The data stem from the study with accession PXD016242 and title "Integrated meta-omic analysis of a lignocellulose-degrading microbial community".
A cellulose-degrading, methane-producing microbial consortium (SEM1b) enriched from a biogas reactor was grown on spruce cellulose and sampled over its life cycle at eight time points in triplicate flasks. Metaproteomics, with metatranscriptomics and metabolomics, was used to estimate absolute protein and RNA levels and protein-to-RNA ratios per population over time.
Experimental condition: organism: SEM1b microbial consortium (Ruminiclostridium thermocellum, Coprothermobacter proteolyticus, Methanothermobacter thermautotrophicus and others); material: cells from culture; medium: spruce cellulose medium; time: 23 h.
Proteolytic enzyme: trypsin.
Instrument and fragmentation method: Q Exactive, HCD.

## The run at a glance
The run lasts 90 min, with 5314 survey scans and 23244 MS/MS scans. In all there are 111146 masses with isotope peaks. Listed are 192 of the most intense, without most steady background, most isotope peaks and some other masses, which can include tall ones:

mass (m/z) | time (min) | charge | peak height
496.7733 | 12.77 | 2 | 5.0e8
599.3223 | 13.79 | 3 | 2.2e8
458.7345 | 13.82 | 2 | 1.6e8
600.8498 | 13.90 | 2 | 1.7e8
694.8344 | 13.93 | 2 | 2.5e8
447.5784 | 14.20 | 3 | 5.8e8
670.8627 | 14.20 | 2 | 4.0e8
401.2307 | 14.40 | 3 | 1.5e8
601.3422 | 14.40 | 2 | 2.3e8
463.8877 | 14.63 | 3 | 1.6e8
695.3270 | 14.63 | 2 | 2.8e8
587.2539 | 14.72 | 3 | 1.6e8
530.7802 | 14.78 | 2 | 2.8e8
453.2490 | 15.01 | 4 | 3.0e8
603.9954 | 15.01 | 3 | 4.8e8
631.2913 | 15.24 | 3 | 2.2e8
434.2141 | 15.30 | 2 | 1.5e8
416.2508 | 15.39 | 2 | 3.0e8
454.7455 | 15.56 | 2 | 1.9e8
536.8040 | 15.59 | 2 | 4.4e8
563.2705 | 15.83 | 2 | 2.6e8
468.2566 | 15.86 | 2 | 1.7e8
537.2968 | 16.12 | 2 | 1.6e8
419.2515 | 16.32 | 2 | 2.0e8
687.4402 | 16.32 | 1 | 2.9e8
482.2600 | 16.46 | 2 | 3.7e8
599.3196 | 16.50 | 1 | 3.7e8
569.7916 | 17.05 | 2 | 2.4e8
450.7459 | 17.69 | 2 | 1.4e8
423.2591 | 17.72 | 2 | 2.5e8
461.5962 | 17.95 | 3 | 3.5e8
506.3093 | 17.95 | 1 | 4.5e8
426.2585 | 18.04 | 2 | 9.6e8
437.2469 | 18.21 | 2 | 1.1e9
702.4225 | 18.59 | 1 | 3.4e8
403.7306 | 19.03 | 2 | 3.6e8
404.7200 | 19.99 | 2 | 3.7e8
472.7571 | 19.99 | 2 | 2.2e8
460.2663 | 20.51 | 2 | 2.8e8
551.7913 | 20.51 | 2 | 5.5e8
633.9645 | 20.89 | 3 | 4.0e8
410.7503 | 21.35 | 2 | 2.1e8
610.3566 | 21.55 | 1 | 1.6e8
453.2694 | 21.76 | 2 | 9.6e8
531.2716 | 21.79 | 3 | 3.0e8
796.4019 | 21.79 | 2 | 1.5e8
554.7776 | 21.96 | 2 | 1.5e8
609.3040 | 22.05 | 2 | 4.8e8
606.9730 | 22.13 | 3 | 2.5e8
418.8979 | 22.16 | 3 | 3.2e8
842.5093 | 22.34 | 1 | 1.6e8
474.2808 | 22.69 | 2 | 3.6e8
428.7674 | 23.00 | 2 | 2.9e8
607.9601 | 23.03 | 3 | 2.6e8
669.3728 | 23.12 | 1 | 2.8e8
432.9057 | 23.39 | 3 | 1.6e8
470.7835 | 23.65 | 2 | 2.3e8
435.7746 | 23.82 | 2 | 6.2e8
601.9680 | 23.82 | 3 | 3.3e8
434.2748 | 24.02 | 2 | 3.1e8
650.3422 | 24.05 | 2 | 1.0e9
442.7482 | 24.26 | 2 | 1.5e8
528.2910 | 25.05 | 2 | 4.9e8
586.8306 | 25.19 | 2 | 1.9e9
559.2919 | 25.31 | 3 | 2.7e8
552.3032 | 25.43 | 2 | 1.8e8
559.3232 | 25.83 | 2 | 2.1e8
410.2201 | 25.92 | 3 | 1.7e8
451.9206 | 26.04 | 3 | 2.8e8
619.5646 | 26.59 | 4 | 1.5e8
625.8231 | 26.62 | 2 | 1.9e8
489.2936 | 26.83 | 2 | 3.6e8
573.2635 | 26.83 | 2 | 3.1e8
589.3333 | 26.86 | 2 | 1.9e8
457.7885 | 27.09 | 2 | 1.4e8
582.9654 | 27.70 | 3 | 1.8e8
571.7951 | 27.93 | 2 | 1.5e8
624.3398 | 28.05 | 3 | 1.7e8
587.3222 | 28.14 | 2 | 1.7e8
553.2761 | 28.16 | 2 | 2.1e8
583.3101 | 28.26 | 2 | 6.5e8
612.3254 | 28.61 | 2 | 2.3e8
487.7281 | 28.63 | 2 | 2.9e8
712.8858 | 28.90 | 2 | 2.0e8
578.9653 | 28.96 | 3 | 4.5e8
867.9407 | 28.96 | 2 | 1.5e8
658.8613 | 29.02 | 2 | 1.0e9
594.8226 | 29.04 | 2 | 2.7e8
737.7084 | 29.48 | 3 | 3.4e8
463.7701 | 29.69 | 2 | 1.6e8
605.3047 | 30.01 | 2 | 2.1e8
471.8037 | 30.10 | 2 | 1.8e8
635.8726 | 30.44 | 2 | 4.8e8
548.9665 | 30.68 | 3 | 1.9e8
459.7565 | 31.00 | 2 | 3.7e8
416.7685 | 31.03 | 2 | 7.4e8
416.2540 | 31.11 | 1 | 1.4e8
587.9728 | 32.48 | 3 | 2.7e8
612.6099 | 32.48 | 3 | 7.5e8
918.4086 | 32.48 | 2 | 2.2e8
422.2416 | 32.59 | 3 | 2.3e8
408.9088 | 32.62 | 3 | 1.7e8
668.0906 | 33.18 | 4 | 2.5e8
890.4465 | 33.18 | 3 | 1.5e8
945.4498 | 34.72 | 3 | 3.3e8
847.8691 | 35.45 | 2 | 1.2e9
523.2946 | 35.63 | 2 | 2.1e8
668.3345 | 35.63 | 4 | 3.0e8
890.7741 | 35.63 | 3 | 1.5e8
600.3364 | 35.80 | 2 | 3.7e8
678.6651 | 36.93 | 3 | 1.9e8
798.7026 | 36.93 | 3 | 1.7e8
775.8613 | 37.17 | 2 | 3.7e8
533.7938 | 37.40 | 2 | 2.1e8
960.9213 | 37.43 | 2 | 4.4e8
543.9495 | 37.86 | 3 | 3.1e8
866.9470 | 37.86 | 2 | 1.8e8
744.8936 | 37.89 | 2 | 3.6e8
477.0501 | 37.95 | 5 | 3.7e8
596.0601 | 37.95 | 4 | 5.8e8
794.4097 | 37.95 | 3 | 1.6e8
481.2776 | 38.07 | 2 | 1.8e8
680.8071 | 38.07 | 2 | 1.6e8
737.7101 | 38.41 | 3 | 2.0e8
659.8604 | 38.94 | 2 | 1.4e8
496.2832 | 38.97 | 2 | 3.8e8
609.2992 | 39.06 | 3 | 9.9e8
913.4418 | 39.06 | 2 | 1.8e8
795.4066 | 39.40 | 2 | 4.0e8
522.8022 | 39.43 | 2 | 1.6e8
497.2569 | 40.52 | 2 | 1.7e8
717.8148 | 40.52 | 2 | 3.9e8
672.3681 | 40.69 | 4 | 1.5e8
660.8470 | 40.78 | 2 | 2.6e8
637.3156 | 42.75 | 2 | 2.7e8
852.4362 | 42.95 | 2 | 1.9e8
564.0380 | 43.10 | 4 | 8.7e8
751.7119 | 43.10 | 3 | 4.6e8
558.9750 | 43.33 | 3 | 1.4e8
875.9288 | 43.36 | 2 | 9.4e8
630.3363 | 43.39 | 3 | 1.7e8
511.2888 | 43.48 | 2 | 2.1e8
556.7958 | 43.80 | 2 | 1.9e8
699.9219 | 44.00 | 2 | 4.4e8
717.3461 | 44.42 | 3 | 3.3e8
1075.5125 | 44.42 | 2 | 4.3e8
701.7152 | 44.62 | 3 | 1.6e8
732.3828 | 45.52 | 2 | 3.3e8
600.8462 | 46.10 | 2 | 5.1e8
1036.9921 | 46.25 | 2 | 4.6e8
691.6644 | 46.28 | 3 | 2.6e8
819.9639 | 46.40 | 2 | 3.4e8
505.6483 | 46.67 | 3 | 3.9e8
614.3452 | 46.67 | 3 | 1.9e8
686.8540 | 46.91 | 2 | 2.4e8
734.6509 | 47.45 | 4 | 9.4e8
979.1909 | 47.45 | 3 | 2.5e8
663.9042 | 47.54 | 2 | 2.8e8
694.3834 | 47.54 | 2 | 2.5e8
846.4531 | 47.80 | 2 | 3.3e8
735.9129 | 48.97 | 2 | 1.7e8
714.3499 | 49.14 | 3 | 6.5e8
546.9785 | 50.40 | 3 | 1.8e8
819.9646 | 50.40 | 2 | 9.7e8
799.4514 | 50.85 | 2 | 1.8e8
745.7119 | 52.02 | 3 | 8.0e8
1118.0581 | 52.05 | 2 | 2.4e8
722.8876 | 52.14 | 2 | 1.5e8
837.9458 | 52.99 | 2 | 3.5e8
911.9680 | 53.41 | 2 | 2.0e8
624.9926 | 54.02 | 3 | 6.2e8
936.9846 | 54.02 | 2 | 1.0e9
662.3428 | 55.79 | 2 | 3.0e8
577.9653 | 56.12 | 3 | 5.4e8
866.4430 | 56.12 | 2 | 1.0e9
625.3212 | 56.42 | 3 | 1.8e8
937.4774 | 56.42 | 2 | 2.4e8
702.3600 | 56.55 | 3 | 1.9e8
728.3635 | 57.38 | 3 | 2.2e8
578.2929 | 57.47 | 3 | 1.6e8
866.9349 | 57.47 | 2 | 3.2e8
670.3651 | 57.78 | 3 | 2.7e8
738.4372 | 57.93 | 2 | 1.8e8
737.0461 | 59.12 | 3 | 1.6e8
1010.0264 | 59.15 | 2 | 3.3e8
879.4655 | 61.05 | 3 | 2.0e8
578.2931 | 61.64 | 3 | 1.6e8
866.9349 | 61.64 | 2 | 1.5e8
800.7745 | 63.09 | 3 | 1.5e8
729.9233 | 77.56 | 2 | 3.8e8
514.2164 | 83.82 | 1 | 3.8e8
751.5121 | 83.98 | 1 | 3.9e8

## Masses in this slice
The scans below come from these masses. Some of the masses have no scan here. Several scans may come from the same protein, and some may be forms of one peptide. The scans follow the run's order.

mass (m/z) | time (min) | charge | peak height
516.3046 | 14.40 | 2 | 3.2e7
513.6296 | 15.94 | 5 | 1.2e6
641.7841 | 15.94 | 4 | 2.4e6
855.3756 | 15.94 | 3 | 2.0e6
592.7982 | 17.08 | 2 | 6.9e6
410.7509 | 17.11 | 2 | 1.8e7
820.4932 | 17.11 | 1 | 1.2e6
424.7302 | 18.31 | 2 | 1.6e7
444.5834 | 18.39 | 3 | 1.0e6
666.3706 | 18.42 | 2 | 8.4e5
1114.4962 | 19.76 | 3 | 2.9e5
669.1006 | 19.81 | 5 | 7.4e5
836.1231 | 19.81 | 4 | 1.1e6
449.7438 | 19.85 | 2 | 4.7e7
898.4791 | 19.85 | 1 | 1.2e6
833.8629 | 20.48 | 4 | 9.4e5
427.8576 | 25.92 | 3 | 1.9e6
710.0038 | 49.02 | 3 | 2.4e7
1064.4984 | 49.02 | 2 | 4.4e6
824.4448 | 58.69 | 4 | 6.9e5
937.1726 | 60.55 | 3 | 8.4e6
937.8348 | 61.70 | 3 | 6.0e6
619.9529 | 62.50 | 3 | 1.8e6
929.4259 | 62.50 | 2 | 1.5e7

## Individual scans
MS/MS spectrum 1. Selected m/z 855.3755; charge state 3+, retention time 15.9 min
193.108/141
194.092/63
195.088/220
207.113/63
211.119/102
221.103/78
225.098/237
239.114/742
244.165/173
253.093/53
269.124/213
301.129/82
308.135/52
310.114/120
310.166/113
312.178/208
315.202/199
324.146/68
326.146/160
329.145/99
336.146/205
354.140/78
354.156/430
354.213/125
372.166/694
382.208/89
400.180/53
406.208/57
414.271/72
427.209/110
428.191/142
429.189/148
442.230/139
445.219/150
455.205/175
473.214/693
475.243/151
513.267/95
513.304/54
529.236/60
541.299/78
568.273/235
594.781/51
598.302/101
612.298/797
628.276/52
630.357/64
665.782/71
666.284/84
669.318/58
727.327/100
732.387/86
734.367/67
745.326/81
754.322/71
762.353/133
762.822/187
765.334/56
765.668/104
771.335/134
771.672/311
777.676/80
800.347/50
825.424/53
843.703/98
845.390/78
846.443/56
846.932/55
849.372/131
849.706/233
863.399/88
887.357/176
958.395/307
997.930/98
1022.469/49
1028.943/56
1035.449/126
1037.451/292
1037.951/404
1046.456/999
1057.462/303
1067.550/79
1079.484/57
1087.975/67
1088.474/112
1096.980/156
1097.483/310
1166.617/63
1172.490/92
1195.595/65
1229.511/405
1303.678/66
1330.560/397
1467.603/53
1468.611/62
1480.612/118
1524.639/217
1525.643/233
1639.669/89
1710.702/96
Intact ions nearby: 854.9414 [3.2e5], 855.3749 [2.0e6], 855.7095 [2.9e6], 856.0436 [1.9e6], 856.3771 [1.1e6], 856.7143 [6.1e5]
Assigned peaks:
312.178 → y2
475.243 → y3
612.298 → y4
727.327 → y5
887.357 → y6
958.395 → y7
1057.462 → y8
529.236 → y8++
1172.490 → y9
1229.511 → y10
1330.560 → y11
665.782 → y11++
1524.639 → y13
762.822 → y13++
1639.669 → y14
1710.702 → y15
997.930 → y18++
1046.456 → y19++
1096.980 → y20++
372.166 → b3
473.214 → b4
1037.451 → y19-H2O++
1037.951 → y19-NH3++
1087.975 → y20-H2O++
1088.474 → y20-NH3++
354.156 → b3-H2O
455.205 → b4-H2O
1022.469 → b10-H2O
1079.484 → b11-H2O
745.326 → b15-H2O++
207.113 → a2
445.219 → a4
849.372 → prec-H2O+++
849.706 → prec-NH3+++
195.088 → GH internal
211.119 → HT-CO internal
221.103 → HT-H2O internal
225.098 → SH internal
239.114 → HT internal
253.093 → DH internal
269.124 → PGN internal
301.129 → HY internal
308.135 → SHT-H2O internal
310.114 → DGH internal
326.146 → SHT internal
382.208 → PGNI internal
568.273 → PGNIAD internal
666.284 → y11++ 13C
1097.483 → y20++ 13C
1525.643 → y13 13C
Leading candidate: FSHTPGNIADGHTGDVAC[Carbamidomethyl]DHYHR (confidence 0.99)
Protein: Beta-glucosidase A (bglA, P26208, Acetivibrio thermocellus)

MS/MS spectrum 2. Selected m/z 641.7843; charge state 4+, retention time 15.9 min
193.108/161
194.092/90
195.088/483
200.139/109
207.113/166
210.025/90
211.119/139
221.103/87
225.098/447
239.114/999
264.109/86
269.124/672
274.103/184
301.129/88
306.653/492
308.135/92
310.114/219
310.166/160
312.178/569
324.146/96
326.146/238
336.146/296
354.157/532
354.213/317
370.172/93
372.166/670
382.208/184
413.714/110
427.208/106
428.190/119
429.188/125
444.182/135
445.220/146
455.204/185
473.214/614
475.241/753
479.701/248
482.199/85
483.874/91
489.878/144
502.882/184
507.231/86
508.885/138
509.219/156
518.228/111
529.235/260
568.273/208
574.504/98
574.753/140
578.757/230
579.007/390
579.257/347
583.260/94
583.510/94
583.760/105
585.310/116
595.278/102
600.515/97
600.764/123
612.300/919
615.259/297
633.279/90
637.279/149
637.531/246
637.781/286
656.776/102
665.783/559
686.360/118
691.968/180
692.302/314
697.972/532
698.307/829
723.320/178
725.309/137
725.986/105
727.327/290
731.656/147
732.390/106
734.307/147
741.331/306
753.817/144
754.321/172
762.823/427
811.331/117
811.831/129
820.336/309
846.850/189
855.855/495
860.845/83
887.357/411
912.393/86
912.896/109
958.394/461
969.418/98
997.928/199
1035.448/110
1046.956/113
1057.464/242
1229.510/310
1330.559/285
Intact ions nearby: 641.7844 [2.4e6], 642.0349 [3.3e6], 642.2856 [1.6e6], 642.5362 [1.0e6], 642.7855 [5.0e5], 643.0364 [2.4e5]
The same neutral mass as scan 1, at another charge and at about the same time. The peaks in common include that scan's y7, y8, y8++, y10, y11, y11++, y13++ and y18++.
Assigned peaks:
312.178 → y2
475.241 → y3
612.300 → y4
306.653 → y4++
727.327 → y5
887.357 → y6
444.182 → y6++
958.394 → y7
479.701 → y7++
1057.464 → y8
529.235 → y8++
1229.510 → y10
615.259 → y10++
1330.559 → y11
665.783 → y11++
734.307 → y12++
489.878 → y12+++
762.823 → y13++
508.885 → y13+++
820.336 → y14++
855.855 → y15++
912.393 → y16++
969.418 → y17++
997.928 → y18++
697.972 → y19+++
731.656 → y20+++
583.260 → y21++++
372.166 → b3
473.214 → b4
741.331 → b7
595.278 → y4-NH3
656.776 → y11-H2O++
725.309 → y12-H2O++
753.817 → y13-H2O++
811.331 → y14-H2O++
811.831 → y14-NH3++
846.850 → y15-H2O++
354.157 → b3-H2O
455.204 → b4-H2O
723.320 → b7-H2O
207.113 → a2
445.220 → a4
637.279 → prec-H2O++++
637.531 → prec-NH3++++
195.088 → GH internal
211.119 → HT-CO internal
221.103 → HT-H2O internal
225.098 → SH internal
239.114 → HT internal
269.124 → PGN internal
274.103 → TGD internal
301.129 → HY internal
308.135 → SHT-H2O internal
310.114 → DGH internal
326.146 → SHT internal
370.172 → TPGN internal
382.208 → PGNI internal
568.273 → PGNIAD internal
509.219 → y13+++ 13C
583.510 → y21++++ 13C
583.760 → y21++++ 13C2
637.781 → prec-NH3++++ 13C
698.307 → y19+++ 13C
754.321 → y13-H2O++ 13C
912.896 → y16++ 13C
Leading candidate: FSHTPGNIADGHTGDVAC[Carbamidomethyl]DHYHR (confidence 0.99)
Protein: Beta-glucosidase A (bglA, P26208, Acetivibrio thermocellus)

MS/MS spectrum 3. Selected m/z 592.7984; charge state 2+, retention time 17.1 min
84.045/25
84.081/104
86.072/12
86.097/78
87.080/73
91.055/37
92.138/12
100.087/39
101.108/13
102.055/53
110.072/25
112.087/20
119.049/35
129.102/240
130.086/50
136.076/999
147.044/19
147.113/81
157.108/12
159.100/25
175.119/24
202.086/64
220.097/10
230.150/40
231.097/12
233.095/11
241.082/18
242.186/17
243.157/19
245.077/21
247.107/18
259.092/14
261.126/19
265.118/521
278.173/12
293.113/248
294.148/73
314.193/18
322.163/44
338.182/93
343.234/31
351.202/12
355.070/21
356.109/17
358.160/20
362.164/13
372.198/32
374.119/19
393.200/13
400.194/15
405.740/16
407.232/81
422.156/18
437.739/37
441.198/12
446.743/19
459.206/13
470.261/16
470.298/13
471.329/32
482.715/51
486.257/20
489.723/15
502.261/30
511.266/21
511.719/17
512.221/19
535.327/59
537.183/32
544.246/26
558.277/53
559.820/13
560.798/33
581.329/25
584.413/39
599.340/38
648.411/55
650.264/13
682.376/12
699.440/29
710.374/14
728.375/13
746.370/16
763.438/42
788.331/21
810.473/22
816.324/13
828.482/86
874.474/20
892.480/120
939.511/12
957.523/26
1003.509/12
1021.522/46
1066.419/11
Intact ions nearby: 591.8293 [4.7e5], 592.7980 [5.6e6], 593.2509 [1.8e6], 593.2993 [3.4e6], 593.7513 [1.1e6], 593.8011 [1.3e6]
Assigned peaks:
147.113 → y1
294.148 → y2
407.232 → y3
535.327 → y4
648.411 → y5
763.438 → y6
892.480 → y7
446.743 → y7++
1021.522 → y8
511.266 → y8++
293.113 → b2
422.156 → b3
537.183 → b4
650.264 → b5
129.102 → y1-H2O
130.086 → y1-NH3
230.150 → y2-CH4SO
343.234 → y3-CH4SO
471.329 → y4-CH4SO
584.413 → y5-CH4SO
699.440 → y6-CH4SO
828.482 → y7-CH4SO
874.474 → y7-H2O
437.739 → y7-H2O++
957.523 → y8-CH4SO
1003.509 → y8-H2O
502.261 → y8-H2O++
265.118 → a2
560.798 → prec-CH4SO++
231.097 → EE-CO internal
241.082 → EE-H2O internal
242.186 → IK internal
245.077 → ED internal
259.092 → EE internal
261.126 → IM[Oxidation] internal
356.109 → EED-H2O internal
358.160 → EDI internal
374.119 → EED internal
470.298 → DIKI internal
486.257 → EDIK internal
84.045 → imm(E-H2O)
84.081 → imm(K-NH3)
86.097 → imm(L/I)
101.108 → imm(K)
102.055 → imm(E)
136.076 → imm(Y)
Leading candidate: YEEDIKIM[Oxidation]K (confidence 0.99)
Protein: Beta-glucosidase A (bglA, P26208, Acetivibrio thermocellus)

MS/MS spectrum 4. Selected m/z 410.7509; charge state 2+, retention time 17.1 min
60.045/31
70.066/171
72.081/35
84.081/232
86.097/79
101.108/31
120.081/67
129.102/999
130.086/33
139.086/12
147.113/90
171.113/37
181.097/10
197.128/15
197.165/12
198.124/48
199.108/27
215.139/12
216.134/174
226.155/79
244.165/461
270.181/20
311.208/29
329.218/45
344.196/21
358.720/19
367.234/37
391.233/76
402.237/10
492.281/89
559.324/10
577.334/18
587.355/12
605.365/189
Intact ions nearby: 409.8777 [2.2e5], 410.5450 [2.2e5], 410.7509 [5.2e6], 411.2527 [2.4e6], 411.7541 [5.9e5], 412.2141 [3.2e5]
Assigned peaks:
147.113 → y1
244.165 → y2
391.233 → y3
492.281 → y4
605.365 → y5
367.234 → y6++
216.134 → b2
329.218 → b3
577.334 → b5
129.102 → y1-H2O
130.086 → y1-NH3
226.155 → y2-H2O
587.355 → y5-H2O
358.720 → y6-NH3++
198.124 → b2-H2O
199.108 → b2-NH3
311.208 → b3-H2O
559.324 → b5-H2O
60.045 → a1
402.237 → prec-NH3++
197.128 → IT-H2O internal
215.139 → IT internal
70.066 → imm(P)
84.081 → imm(K-NH3)
86.097 → imm(L/I)
101.108 → imm(K)
120.081 → imm(F)
Leading candidate: SKITFPK (confidence 0.99)
Protein: Beta-glucosidase A (bglA, P26208, Acetivibrio thermocellus)

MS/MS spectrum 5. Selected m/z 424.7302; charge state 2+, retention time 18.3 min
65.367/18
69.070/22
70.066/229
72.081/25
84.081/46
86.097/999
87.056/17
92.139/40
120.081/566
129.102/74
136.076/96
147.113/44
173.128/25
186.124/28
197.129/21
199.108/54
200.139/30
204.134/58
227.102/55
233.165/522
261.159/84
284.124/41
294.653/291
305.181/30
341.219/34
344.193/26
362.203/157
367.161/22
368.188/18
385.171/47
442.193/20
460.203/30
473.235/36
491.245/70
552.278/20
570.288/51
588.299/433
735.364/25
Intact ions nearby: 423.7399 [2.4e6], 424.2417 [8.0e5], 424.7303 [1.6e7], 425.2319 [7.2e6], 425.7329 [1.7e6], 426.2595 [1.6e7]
Assigned peaks:
147.113 → y1
204.134 → y2
305.181 → y3
362.203 → y4
491.245 → y5
588.299 → y6
294.653 → y6++
735.364 → y7
368.188 → y7++
261.159 → b2
129.102 → y1-H2O
186.124 → y2-H2O
344.193 → y4-H2O
473.235 → y5-H2O
570.288 → y6-H2O
233.165 → a2
199.108 → PE-CO internal
227.102 → PE internal
284.124 → PEG internal
385.171 → PEGT internal
442.193 → PEGTG internal
70.066 → imm(P)
84.081 → imm(K-NH3)
86.097 → imm(L/I)
120.081 → imm(F)
Leading candidate: IFPEGTGK (confidence 0.99)
Protein: Beta-glucosidase A (bglA, P26208, Acetivibrio thermocellus)

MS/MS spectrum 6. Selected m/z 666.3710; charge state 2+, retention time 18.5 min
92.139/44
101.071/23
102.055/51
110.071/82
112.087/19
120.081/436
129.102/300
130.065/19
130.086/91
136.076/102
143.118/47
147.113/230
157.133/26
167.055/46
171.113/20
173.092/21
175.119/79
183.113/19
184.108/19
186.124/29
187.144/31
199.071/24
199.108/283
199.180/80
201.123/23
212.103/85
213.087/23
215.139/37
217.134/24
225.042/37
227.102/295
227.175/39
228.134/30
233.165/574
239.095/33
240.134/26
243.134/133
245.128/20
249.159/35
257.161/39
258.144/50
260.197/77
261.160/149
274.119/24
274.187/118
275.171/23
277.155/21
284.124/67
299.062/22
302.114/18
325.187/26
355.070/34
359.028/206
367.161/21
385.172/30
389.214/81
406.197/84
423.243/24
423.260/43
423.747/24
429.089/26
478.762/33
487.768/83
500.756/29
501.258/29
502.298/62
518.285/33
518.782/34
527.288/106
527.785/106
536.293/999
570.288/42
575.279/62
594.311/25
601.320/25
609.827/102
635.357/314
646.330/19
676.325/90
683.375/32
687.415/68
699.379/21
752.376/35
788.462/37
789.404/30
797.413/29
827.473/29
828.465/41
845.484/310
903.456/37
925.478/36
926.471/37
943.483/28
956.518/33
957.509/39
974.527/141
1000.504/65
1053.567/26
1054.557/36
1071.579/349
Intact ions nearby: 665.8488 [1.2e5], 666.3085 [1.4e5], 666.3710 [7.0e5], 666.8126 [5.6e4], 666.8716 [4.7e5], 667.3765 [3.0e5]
Against scan 5, this peptide measures about 483.28 Da heavier. The peaks in common include scan 5's b2 and y1. Shifted by that mass: scan 5's y2 to 687.415 (y6 here), y3 to 788.462 (y7 here), y4 to 845.484 (y8 here), y5 to 974.527 (y9 here), y6 to 1071.579 (y10 here).
Assigned peaks:
147.113 → y1
275.171 → y2
389.214 → y3
502.298 → y4
687.415 → y6
788.462 → y7
845.484 → y8
423.243 → y8++
974.527 → y9
487.768 → y9++
1071.579 → y10
536.293 → y10++
609.827 → y11++
261.160 → b2
129.102 → y1-H2O
130.086 → y1-NH3
257.161 → y2-H2O
258.144 → y2-NH3
827.473 → y8-H2O
828.465 → y8-NH3
956.518 → y9-H2O
478.762 → y9-H2O++
1053.567 → y10-H2O
1054.557 → y10-NH3
527.288 → y10-H2O++
527.785 → y10-NH3++
601.320 → y11-NH3++
233.165 → a2
186.124 → GK internal
199.108 → PE-CO internal
217.134 → FP-CO internal
227.102 → PE internal
228.134 → LN internal
245.128 → FP internal
284.124 → PEG internal
385.172 → PEGT internal
570.288 → PEGTGK internal
101.071 → imm(Q)
102.055 → imm(E)
120.081 → imm(F)
423.747 → y8++ 13C
Leading candidate: IFPEGTGKLNQK (confidence 0.99)
Protein: Beta-glucosidase A (bglA, P26208, Acetivibrio thermocellus)

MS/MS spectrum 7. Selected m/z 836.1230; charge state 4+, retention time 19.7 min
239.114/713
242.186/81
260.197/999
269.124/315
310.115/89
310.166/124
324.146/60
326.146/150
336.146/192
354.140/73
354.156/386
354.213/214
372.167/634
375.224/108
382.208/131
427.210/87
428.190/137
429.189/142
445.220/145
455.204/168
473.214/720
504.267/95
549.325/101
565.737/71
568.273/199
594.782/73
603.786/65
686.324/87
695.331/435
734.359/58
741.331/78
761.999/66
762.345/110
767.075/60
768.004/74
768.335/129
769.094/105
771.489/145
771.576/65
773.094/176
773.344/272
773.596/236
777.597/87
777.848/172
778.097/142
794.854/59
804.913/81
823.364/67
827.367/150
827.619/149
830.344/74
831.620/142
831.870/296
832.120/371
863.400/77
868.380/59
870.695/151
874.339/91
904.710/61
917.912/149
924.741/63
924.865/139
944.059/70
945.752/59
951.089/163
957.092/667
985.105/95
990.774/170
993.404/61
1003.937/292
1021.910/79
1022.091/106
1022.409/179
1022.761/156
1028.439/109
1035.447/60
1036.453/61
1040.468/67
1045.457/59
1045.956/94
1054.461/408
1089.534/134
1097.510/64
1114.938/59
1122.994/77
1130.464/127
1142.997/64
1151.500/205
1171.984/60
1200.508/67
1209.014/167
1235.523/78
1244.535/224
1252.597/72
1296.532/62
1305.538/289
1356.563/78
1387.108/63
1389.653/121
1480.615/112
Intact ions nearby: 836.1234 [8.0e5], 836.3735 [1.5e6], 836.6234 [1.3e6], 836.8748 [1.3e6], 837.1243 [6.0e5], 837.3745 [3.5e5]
Against scan 2, the neutral mass is about 777.35 Da heavier. Recurring here: scan 2's b3, b4 and b7. Moved by the same mass, divided by the ion's charge: scan 2's y2 to 1089.534 (y8 here), y3 to 1252.597 (y9 here), y4 to 1389.653 (y10 here), y4++ to 695.331 (y10++ here), y7++ to 868.380 (y13++ here).
Assigned peaks:
260.197 → y2
375.224 → y3
504.267 → y4
1089.534 → y8
1252.597 → y9
1389.653 → y10
695.331 → y10++
868.380 → y13++
917.912 → y14++
1003.937 → y16++
1054.461 → y17++
1122.994 → y18++
1151.500 → y19++
768.004 → y19+++
1209.014 → y20++
1244.535 → y21++
924.741 → y24+++
957.092 → y25+++
990.774 → y26+++
1036.453 → y27+++
777.597 → y27++++
372.167 → b3
473.214 → b4
741.331 → b7
1097.510 → b11
242.186 → y2-H2O
686.324 → y10-H2O++
1045.956 → y17-NH3++
1142.997 → y19-NH3++
1200.508 → y20-NH3++
1235.523 → y21-H2O++
354.156 → b3-H2O
455.204 → b4-H2O
794.854 → b16-H2O++
445.220 → a4
831.620 → prec-H2O++++
831.870 → prec-NH3++++
239.114 → HT internal
269.124 → PGN internal
310.115 → DGH internal
326.146 → SHT internal
382.208 → PGNI internal
568.273 → PGNIAD internal
768.335 → y19+++ 13C
777.848 → y27++++ 13C
778.097 → y27++++ 13C2
832.120 → prec-NH3++++ 13C
Leading candidate: FSHTPGNIADGHTGDVAC[Carbamidomethyl]DHYHRYEEDIK (confidence 0.99)
Protein: Beta-glucosidase A (bglA, P26208, Acetivibrio thermocellus)

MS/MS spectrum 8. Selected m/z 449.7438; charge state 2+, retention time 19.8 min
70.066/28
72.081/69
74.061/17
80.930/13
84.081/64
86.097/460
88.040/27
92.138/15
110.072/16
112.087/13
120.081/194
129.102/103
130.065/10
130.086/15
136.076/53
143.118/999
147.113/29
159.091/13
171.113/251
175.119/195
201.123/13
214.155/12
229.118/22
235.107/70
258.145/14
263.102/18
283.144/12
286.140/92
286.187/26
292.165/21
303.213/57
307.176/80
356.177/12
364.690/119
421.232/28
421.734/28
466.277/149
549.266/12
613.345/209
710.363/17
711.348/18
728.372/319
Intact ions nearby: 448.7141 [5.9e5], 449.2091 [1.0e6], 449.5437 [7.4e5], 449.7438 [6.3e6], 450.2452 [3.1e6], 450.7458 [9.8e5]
Assigned peaks:
175.119 → y1
303.213 → y2
466.277 → y3
613.345 → y4
307.176 → y4++
728.372 → y5
364.690 → y5++
421.232 → y6++
171.113 → b2
286.140 → b3
286.187 → y2-NH3
710.363 → y5-H2O
711.348 → y5-NH3
356.177 → y5-NH3++
143.118 → a2
258.145 → a3
201.123 → LD-CO internal
229.118 → LD internal
235.107 → DF-CO internal
263.102 → DF internal
292.165 → YK internal
84.081 → imm(K-NH3)
86.097 → imm(L/I)
88.040 → imm(D)
112.087 → imm(R-NH3)
120.081 → imm(F)
136.076 → imm(Y)
421.734 → y6++ 13C
Leading candidate: GLDFYKR (confidence 0.99)
Protein: Beta-glucosidase A (bglA, P26208, Acetivibrio thermocellus)

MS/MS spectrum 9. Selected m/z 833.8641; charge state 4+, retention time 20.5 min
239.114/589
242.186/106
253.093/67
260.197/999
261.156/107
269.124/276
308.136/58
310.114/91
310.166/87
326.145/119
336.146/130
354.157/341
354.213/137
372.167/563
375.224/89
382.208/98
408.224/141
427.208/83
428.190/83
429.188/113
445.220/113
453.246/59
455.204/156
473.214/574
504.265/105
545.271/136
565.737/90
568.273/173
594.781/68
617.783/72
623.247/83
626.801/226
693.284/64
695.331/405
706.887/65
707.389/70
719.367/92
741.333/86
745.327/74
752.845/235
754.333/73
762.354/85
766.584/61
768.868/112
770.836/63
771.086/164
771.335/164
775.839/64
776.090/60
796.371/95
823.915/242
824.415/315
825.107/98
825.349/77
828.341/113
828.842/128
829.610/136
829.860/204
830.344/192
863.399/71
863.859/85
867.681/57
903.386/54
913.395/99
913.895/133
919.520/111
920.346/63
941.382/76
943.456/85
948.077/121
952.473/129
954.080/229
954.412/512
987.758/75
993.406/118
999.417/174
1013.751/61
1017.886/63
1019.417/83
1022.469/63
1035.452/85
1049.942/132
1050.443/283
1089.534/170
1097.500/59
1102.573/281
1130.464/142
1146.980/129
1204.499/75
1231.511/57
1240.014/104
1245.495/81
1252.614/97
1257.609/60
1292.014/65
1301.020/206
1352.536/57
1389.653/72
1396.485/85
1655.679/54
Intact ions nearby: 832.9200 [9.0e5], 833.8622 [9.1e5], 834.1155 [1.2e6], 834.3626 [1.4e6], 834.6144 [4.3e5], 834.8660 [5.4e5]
Relative to scan 7, this peptide measures about 9.04 Da lighter. Recurring here: scan 7's b7, b11, y2, y3, y4, y8, y10 and y10++. Moved by the same mass, divided by the ion's charge: scan 7's y13++ to 863.859, y14++ to 913.395, y16++ to 999.417, y17++ to 1049.942, y19++ to 1146.980.
Assigned peaks:
260.197 → y2
375.224 → y3
504.265 → y4
796.371 → y6
952.473 → y7
1089.534 → y8
545.271 → y8++
626.801 → y9++
1389.653 → y10
695.331 → y10++
752.845 → y11++
1655.679 → y12
828.341 → y12++
863.859 → y13++
913.395 → y14++
999.417 → y16++
1049.942 → y17++
1146.980 → y19++
1204.499 → y20++
1240.014 → y21++
954.080 → y25+++
987.758 → y26+++
372.167 → b3
473.214 → b4
741.333 → b7
1097.500 → b11
617.783 → b12++
754.333 → b15++
242.186 → y2-H2O
1231.511 → y21-NH3++
354.157 → b3-H2O
455.204 → b4-H2O
1022.469 → b10-H2O
745.327 → b15-H2O++
445.220 → a4
829.610 → prec-NH3++++
239.114 → HT internal
253.093 → DH internal
269.124 → PGN internal
308.136 → SHT-H2O internal
310.114 → DGH internal
326.145 → SHT internal
382.208 → PGNI internal
453.246 → PGNIA internal
568.273 → PGNIAD internal
828.842 → y12++ 13C
829.860 → prec-NH3++++ 13C
913.895 → y14++ 13C
954.412 → y25+++ 13C
1050.443 → y17++ 13C
Leading candidate: FSHTPGNIADGHTGDVAC[Trioxidation]DHYHRYEEDIK (confidence 0.90)
Protein: Beta-glucosidase A (bglA, P26208, Acetivibrio thermocellus)

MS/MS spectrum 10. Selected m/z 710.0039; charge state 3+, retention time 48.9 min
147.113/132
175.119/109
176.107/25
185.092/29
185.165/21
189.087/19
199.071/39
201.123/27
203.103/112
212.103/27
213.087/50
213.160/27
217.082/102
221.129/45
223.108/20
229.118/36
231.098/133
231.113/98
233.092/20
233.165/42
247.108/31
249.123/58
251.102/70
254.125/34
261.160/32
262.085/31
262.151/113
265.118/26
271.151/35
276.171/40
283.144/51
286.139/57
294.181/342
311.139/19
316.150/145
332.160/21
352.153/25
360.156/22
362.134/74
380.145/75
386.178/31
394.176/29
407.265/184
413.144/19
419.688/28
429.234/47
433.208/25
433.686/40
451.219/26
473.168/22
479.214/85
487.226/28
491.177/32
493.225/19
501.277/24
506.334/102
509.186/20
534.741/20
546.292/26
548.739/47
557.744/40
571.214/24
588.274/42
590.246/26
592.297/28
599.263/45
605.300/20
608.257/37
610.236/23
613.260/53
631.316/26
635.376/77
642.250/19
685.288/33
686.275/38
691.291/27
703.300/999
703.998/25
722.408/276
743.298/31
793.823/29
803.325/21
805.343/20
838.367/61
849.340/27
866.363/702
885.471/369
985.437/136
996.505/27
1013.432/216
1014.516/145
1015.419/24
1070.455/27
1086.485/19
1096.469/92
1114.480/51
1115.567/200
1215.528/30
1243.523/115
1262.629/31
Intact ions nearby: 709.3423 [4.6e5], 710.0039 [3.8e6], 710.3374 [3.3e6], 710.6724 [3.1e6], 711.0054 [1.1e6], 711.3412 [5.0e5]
Assigned peaks:
147.113 → y1
294.181 → y2
407.265 → y3
506.334 → y4
635.376 → y5
722.408 → y6
885.471 → y7
1014.516 → y8
1115.567 → y9
1262.629 → y10
271.151 → b2
386.178 → b3
487.226 → b4
588.274 → b5
703.300 → b6
352.153 → b6++
866.363 → b7
433.686 → b7++
1013.432 → b8
1114.480 → b9
557.744 → b9++
1243.523 → b10
276.171 → y2-H2O
996.505 → y8-H2O
254.125 → b2-NH3
685.288 → b6-H2O
686.275 → b6-NH3
849.340 → b7-NH3
1096.469 → b9-H2O
548.739 → b9-H2O++
613.260 → b10-H2O++
803.325 → b13-NH3++
838.367 → a7
985.437 → a8
1086.485 → a9
1215.528 → a10
703.998 → prec-H2O+++
185.092 → TT-H2O internal
185.165 → VI-CO internal
189.087 → DT-CO internal
199.071 → DT-H2O internal
201.123 → EV-CO internal
203.103 → TT internal
213.087 → TE-H2O internal
213.160 → VI internal
217.082 → DT internal
221.129 → FT-CO internal
223.108 → YS-CO internal
229.118 → EV internal
231.098 → TE internal
231.113 → FT-H2O internal
233.092 → YS-H2O internal
233.165 → IF-CO internal
249.123 → FT internal
251.102 → YS internal
261.160 → IF internal
283.144 → YF-CO internal
311.139 → YF internal
316.150 → SEV internal
362.134 → TDY-H2O internal
380.145 → TDY internal
429.234 → SEVI internal
479.214 → YSEV internal
509.186 → EYSE internal
Leading candidate: NRDTTDYFTEYSEVIFK (confidence 0.99)
Protein: Beta-glucosidase A (bglA, P26208, Acetivibrio thermocellus)

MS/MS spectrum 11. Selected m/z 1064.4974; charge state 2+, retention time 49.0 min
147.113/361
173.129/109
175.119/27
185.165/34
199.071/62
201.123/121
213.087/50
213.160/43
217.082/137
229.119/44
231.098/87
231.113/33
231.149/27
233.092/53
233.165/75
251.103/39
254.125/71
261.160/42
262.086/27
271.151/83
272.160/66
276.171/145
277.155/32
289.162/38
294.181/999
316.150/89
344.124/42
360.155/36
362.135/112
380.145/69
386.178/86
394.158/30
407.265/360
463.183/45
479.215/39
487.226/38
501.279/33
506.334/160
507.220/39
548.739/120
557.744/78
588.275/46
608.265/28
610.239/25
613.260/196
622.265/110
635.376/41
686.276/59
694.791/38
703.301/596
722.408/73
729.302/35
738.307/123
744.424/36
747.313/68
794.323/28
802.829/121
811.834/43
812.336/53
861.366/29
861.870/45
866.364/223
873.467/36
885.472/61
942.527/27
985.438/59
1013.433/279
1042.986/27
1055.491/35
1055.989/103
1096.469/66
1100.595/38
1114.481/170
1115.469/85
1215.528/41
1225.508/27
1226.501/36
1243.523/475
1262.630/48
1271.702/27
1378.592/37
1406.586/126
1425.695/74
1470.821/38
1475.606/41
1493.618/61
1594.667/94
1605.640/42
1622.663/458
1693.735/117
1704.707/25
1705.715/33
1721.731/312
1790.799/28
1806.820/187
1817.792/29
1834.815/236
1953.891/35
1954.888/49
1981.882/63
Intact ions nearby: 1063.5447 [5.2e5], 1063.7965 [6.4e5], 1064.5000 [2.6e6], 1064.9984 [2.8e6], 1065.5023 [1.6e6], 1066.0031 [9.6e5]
Same neutral mass as scan 10, in a different charge state and at about the same time. Shared peaks include scan 10's y1, y2, y3, y4, y5, y6, y7 and y10.
Assigned peaks:
147.113 → y1
294.181 → y2
407.265 → y3
506.334 → y4
635.376 → y5
722.408 → y6
885.472 → y7
1262.630 → y10
1425.695 → y11
271.151 → b2
386.178 → b3
487.226 → b4
588.275 → b5
703.301 → b6
866.364 → b7
1013.433 → b8
507.220 → b8++
1114.481 → b9
557.744 → b9++
1243.523 → b10
622.265 → b10++
1406.586 → b11
1493.618 → b12
747.313 → b12++
1622.663 → b13
811.834 → b13++
1721.731 → b14
861.366 → b14++
1834.815 → b15
1981.882 → b16
276.171 → y2-H2O
277.155 → y2-NH3
254.125 → b2-NH3
686.276 → b6-NH3
1096.469 → b9-H2O
548.739 → b9-H2O++
1225.508 → b10-H2O
1226.501 → b10-NH3
613.260 → b10-H2O++
694.791 → b11-H2O++
1475.606 → b12-H2O
738.307 → b12-H2O++
1605.640 → b13-NH3
802.829 → b13-H2O++
1704.707 → b14-NH3
1817.792 → b15-NH3
985.438 → a8
1215.528 → a10
1378.592 → a11
1594.667 → a13
1693.735 → a14
1806.820 → a15
1953.891 → a16
1055.491 → prec-H2O++
1055.989 → prec-NH3++
185.165 → VI-CO internal
199.071 → DT-H2O internal
201.123 → EV-CO internal
213.087 → TE-H2O internal
213.160 → VI internal
217.082 → DT internal
229.119 → EV internal
231.098 → TE internal
233.092 → YS-H2O internal
233.165 → IF-CO internal
251.103 → YS internal
261.160 → IF internal
316.150 → SEV internal
362.135 → TDY-H2O internal
380.145 → TDY internal
394.158 → TEY internal
479.215 → YSEV internal
812.336 → b13++ 13C
861.870 → b14++ 13C
1705.715 → b14-NH3 13C
1954.888 → a16 13C
Leading candidate: NRDTTDYFTEYSEVIFK (confidence 0.99)
Protein: Beta-glucosidase A (bglA, P26208, Acetivibrio thermocellus)

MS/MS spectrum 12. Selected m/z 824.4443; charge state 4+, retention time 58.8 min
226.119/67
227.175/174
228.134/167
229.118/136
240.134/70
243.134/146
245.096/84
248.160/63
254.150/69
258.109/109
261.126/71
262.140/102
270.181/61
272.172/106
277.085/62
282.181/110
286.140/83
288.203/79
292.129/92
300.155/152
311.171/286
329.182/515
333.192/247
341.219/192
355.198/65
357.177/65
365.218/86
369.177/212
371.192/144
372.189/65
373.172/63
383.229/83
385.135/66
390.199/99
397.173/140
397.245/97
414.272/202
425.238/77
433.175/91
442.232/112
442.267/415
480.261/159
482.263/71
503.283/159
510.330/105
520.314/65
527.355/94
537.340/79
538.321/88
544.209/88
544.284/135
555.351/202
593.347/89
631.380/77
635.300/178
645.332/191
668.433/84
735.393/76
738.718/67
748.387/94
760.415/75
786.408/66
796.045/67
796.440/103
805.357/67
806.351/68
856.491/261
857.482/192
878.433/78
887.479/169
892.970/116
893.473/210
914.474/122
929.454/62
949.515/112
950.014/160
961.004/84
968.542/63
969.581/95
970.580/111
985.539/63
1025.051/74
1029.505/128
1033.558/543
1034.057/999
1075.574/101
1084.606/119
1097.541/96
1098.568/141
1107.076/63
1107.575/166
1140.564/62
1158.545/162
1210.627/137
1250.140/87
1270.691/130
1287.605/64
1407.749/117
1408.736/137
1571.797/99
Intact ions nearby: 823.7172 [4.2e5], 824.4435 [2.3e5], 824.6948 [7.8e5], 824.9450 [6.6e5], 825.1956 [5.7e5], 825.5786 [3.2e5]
Assigned peaks:
262.140 → y2
390.199 → y3
503.283 → y4
631.380 → y5
856.491 → y7
969.581 → y8
1084.606 → y9
1270.691 → y10
1407.749 → y11
892.970 → y14++
949.515 → y15++
1033.558 → y17++
1107.076 → y18++
329.182 → b3
442.267 → b4
555.351 → b5
668.433 → b6
372.189 → y3-H2O
373.172 → y3-NH3
1025.051 → y17-NH3++
1098.568 → y18-NH3++
311.171 → b3-H2O
425.238 → b4-NH3
537.340 → b5-H2O
538.321 → b5-NH3
414.272 → a4
527.355 → a5
282.181 → PAI internal
286.140 → N[Deamidated]GI internal
341.219 → NLL internal
357.177 → LQD internal
383.229 → PAIT internal
433.175 → N[Deamidated]GIM[Oxidation] internal
893.473 → y14++ 13C
950.014 → y15++ 13C
970.580 → y8 13C
1034.057 → y17++ 13C
Leading candidate: LTNLLLEN[Deamidated]GIM[Oxidation]PAITLYHWDLPQKLQDK (confidence 0.15) / LTNLLLENGIM[Oxidation]PAITLYHWDLPQKLQDK via the M+1 peak (confidence 0.15)
Protein: Beta-glucosidase A (bglA, P26208, Acetivibrio thermocellus), if the peptide is right

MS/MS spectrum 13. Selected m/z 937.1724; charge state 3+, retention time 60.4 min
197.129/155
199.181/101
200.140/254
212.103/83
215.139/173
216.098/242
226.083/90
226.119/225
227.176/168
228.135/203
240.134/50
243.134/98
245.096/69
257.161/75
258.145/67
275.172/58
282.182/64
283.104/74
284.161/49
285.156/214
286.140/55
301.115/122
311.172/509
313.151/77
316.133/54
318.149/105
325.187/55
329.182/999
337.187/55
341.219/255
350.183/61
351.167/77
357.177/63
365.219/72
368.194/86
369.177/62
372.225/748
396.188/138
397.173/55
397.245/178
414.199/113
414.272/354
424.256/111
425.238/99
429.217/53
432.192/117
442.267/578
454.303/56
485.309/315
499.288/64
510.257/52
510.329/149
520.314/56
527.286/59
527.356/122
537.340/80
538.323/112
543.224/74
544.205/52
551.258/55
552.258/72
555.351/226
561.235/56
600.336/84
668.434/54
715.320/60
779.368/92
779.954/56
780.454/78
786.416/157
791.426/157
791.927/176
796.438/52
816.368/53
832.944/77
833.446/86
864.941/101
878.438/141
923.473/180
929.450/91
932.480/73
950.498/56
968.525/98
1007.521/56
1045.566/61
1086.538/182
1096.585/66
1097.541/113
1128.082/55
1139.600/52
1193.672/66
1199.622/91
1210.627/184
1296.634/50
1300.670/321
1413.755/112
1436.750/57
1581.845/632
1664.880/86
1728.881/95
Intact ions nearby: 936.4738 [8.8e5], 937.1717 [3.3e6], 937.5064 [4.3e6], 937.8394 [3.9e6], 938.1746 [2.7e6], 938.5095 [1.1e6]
Assigned peaks:
275.172 → y2
372.225 → y3
485.309 → y4
600.336 → y5
786.416 → y6
923.473 → y7
1086.538 → y8
1199.622 → y9
1300.670 → y10
1413.755 → y11
1581.845 → y13
791.426 → y13++
1728.881 → y14
864.941 → y14++
1128.082 → y19++
215.139 → b2
329.182 → b3
442.267 → b4
555.351 → b5
668.434 → b6
257.161 → y2-H2O
258.145 → y2-NH3
1664.880 → y14-CH4SO
832.944 → y14-CH4SO++
197.129 → b2-H2O
311.172 → b3-H2O
424.256 → b4-H2O
425.238 → b4-NH3
537.340 → b5-H2O
538.323 → b5-NH3
780.454 → b7-NH3
1096.585 → b19-H2O++
414.272 → a4
527.356 → a5
199.181 → LL-CO internal
200.140 → NL-CO internal
216.098 → TN internal
226.119 → PQ internal
227.176 → LL internal
228.135 → NL internal
243.134 → LE internal
245.096 → M[Oxidation]P internal
282.182 → PAI internal
283.104 → ENG-H2O internal
285.156 → NGI internal
301.115 → ENG internal
316.133 → M[Oxidation]PA internal
318.149 → GIM[Oxidation] internal
341.219 → NLL internal
357.177 → LEN internal
414.199 → LENG internal
429.217 → IM[Oxidation]PA internal
432.192 → NGIM[Oxidation] internal
454.303 → NLLL internal
552.258 → HWDL internal
791.927 → y13++ 13C
833.446 → y14-CH4SO++ 13C
Leading candidate: LTNLLLENGIM[Oxidation]PAITLYHWDLPQK (confidence 0.99)
Protein: Beta-glucosidase A (bglA, P26208, Acetivibrio thermocellus)

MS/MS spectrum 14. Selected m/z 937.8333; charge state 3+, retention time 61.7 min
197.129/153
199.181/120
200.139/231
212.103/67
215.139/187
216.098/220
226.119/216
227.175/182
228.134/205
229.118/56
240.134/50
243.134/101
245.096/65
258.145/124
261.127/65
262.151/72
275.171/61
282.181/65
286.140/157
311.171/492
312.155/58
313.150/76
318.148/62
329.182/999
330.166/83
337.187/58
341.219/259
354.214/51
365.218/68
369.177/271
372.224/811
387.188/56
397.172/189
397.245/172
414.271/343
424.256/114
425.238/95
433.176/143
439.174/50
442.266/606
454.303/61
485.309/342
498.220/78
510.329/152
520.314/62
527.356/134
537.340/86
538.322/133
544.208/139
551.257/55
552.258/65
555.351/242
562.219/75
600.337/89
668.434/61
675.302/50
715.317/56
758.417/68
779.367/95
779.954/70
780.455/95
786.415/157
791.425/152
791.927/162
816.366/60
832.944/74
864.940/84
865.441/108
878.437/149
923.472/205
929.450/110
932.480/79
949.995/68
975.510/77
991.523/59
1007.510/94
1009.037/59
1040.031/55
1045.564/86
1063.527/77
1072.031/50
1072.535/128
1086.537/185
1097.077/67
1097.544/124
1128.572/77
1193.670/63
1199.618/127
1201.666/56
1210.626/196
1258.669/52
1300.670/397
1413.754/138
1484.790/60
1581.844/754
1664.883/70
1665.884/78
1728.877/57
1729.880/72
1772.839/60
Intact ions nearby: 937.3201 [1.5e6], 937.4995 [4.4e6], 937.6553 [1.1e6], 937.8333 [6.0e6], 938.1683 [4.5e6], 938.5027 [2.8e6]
Assigned peaks:
275.171 → y2
372.224 → y3
485.309 → y4
600.337 → y5
786.415 → y6
923.472 → y7
1086.537 → y8
1199.618 → y9
1300.670 → y10
1413.754 → y11
1484.790 → y12
1581.844 → y13
791.425 → y13++
1728.877 → y14
864.940 → y14++
949.995 → y16++
1007.510 → y17++
1072.031 → y18++
1128.572 → y19++
215.139 → b2
329.182 → b3
442.266 → b4
555.351 → b5
668.434 → b6
258.145 → y2-NH3
354.214 → y3-H2O
1664.883 → y14-CH4SO
832.944 → y14-CH4SO++
975.510 → y17-CH4SO++
1040.031 → y18-CH4SO++
1063.527 → y18-NH3++
197.129 → b2-H2O
311.171 → b3-H2O
312.155 → b3-NH3
424.256 → b4-H2O
425.238 → b4-NH3
537.340 → b5-H2O
538.322 → b5-NH3
780.455 → b7-NH3
1097.077 → b19-H2O++
414.271 → a4
527.356 → a5
199.181 → LL-CO internal
200.139 → NL-CO internal
216.098 → TN internal
226.119 → PQ internal
227.175 → LL internal
228.134 → NL internal
229.118 → DL internal
243.134 → LE internal
245.096 → M[Oxidation]P internal
261.127 → IM[Oxidation] internal
282.181 → PAI internal
286.140 → N[Deamidated]GI internal
318.148 → GIM[Oxidation] internal
341.219 → NLL internal
433.176 → N[Deamidated]GIM[Oxidation] internal
439.174 → HWD internal
454.303 → NLLL internal
552.258 → HWDL internal
791.927 → y13++ 13C
865.441 → y14++ 13C
1072.535 → y18++ 13C
1665.884 → y14-CH4SO 13C
1729.880 → y14 13C
Leading candidate: LTNLLLEN[Deamidated]GIM[Oxidation]PAITLYHWDLPQK via the M+1 peak (confidence 0.90)
Protein: Beta-glucosidase A (bglA, P26208, Acetivibrio thermocellus)

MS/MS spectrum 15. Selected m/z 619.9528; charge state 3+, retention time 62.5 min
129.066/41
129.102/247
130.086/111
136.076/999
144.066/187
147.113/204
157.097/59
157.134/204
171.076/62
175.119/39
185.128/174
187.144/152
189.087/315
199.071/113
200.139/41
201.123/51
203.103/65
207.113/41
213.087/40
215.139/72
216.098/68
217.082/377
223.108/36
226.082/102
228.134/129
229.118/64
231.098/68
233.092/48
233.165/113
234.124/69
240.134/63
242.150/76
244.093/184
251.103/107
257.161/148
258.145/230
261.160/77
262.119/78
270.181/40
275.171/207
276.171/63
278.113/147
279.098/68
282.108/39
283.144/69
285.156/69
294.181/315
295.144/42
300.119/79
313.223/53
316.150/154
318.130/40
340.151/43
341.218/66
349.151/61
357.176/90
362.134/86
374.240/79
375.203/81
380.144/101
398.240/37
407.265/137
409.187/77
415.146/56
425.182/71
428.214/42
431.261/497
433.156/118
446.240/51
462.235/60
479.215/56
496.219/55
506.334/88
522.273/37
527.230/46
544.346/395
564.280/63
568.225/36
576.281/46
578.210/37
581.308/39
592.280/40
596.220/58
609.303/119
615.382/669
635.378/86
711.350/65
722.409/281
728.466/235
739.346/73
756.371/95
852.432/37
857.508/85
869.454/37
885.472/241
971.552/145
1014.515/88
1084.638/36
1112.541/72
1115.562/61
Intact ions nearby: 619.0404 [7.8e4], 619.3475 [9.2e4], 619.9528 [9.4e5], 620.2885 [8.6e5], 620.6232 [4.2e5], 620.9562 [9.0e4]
Against scan 11, this peptide measures about 270.14 Da lighter. Recurring here: scan 11's y1, y2, y3, y4, y5, y6 and y7. Shifted by that mass: that scan's b4 to 217.082 (b2 here), b5 to 318.130 (b3 here), b6 to 433.156 (b4 here), b7 to 596.220 (b5 here).
Assigned peaks:
147.113 → y1
294.181 → y2
407.265 → y3
506.334 → y4
635.378 → y5
722.409 → y6
885.472 → y7
1014.515 → y8
1115.562 → y9
217.082 → b2
318.130 → b3
433.156 → b4
596.220 → b5
129.102 → y1-H2O
130.086 → y1-NH3
276.171 → y2-H2O
199.071 → b2-H2O
300.119 → b3-H2O
415.146 → b4-H2O
578.210 → b5-H2O
189.087 → a2
568.225 → a5
316.150 → SEV internal
362.134 → TDY-H2O internal
380.144 → TDY internal
479.215 → YSEV internal
136.076 → imm(Y)
Leading candidate: DTTDYFTEYSEVIFK (confidence 0.99)
Protein: Beta-glucosidase A (bglA, P26208, Acetivibrio thermocellus)

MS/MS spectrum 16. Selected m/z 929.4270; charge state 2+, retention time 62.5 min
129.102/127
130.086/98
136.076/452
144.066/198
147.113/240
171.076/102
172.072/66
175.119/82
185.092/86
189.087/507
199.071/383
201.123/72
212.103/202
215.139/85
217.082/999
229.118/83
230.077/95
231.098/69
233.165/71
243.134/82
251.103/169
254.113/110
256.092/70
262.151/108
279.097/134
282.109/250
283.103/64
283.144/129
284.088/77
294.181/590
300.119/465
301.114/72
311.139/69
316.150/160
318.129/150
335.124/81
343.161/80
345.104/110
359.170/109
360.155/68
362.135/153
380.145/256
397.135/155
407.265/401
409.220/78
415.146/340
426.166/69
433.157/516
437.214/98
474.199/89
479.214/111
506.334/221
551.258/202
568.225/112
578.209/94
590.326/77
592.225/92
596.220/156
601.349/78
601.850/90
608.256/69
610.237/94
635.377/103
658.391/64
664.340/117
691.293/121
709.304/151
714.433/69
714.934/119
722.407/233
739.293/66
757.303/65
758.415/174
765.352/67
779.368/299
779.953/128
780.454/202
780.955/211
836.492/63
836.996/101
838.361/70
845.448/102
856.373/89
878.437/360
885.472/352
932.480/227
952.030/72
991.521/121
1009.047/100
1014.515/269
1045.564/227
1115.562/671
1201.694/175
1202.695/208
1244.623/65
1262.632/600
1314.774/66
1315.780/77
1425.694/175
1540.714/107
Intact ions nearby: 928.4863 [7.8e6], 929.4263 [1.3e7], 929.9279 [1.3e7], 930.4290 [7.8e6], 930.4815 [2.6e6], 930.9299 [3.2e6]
The same neutral mass as scan 15, in a different charge state and at about the same time. The peaks in common include scan 15's y2, y3, y4, y5, y6, y7, y8 and y9.
Assigned peaks:
147.113 → y1
294.181 → y2
407.265 → y3
506.334 → y4
635.377 → y5
722.407 → y6
885.472 → y7
1014.515 → y8
1115.562 → y9
1262.632 → y10
1425.694 → y11
1540.714 → y12
217.082 → b2
318.129 → b3
433.157 → b4
596.220 → b5
129.102 → y1-H2O
130.086 → y1-NH3
1244.623 → y10-H2O
199.071 → b2-H2O
300.119 → b3-H2O
415.146 → b4-H2O
578.209 → b5-H2O
189.087 → a2
568.225 → a5
201.123 → EV-CO internal
229.118 → EV internal
231.098 → TE internal
251.103 → YS internal
279.097 → DY internal
283.144 → YF-CO internal
311.139 → YF internal
316.150 → SEV internal
362.135 → TDY-H2O internal
380.145 → TDY internal
426.166 → DYF internal
479.214 → YSEV internal
136.076 → imm(Y)
Leading candidate: DTTDYFTEYSEVIFK (confidence 0.99)
Protein: Beta-glucosidase A (bglA, P26208, Acetivibrio thermocellus)

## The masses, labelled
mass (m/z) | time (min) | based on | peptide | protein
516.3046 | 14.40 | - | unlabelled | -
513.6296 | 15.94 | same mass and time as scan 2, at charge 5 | FSHTPGNIADGHTGDVAC[Carbamidomethyl]DHYHR | bglA
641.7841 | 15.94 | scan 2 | FSHTPGNIADGHTGDVAC[Carbamidomethyl]DHYHR | bglA
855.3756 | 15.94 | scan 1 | FSHTPGNIADGHTGDVAC[Carbamidomethyl]DHYHR | bglA
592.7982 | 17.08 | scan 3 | YEEDIKIM[Oxidation]K | bglA
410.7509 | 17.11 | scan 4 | SKITFPK | bglA
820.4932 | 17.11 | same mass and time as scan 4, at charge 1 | SKITFPK | bglA
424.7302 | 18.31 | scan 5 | IFPEGTGK | bglA
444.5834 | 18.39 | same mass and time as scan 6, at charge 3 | IFPEGTGKLNQK | bglA
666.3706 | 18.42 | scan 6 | IFPEGTGKLNQK | bglA
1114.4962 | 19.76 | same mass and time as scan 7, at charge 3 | FSHTPGNIADGHTGDVAC[Carbamidomethyl]DHYHRYEEDIK | bglA
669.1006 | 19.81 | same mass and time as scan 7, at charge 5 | FSHTPGNIADGHTGDVAC[Carbamidomethyl]DHYHRYEEDIK | bglA
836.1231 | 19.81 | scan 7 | FSHTPGNIADGHTGDVAC[Carbamidomethyl]DHYHRYEEDIK | bglA
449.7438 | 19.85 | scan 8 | GLDFYKR | bglA
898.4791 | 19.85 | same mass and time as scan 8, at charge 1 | GLDFYKR | bglA
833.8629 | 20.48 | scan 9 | FSHTPGNIADGHTGDVAC[Trioxidation]DHYHRYEEDIK | bglA
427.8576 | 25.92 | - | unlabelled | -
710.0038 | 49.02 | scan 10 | NRDTTDYFTEYSEVIFK | bglA
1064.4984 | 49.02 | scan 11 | NRDTTDYFTEYSEVIFK | bglA
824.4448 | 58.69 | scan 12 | LTNLLLEN[Deamidated]GIM[Oxidation]PAITLYHWDLPQKLQDK (only a guess) | bglA, if the peptide is right
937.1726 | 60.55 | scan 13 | LTNLLLENGIM[Oxidation]PAITLYHWDLPQK | bglA
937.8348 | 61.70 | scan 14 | LTNLLLEN[Deamidated]GIM[Oxidation]PAITLYHWDLPQK via the M+1 peak | bglA
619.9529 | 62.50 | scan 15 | DTTDYFTEYSEVIFK | bglA
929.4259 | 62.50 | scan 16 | DTTDYFTEYSEVIFK | bglA

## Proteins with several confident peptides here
- Scans 1, 2, 3, 4, 5, 6, 7, 8, 9, 10, 11, 13, 14, 15 and 16: 10 peptides of Beta-glucosidase A (bglA, P26208, Acetivibrio thermocellus). These scans cover residues 2-8, 38-69, 85-127 and 136-152 of its 448 residues. Scan 12 may belong here too.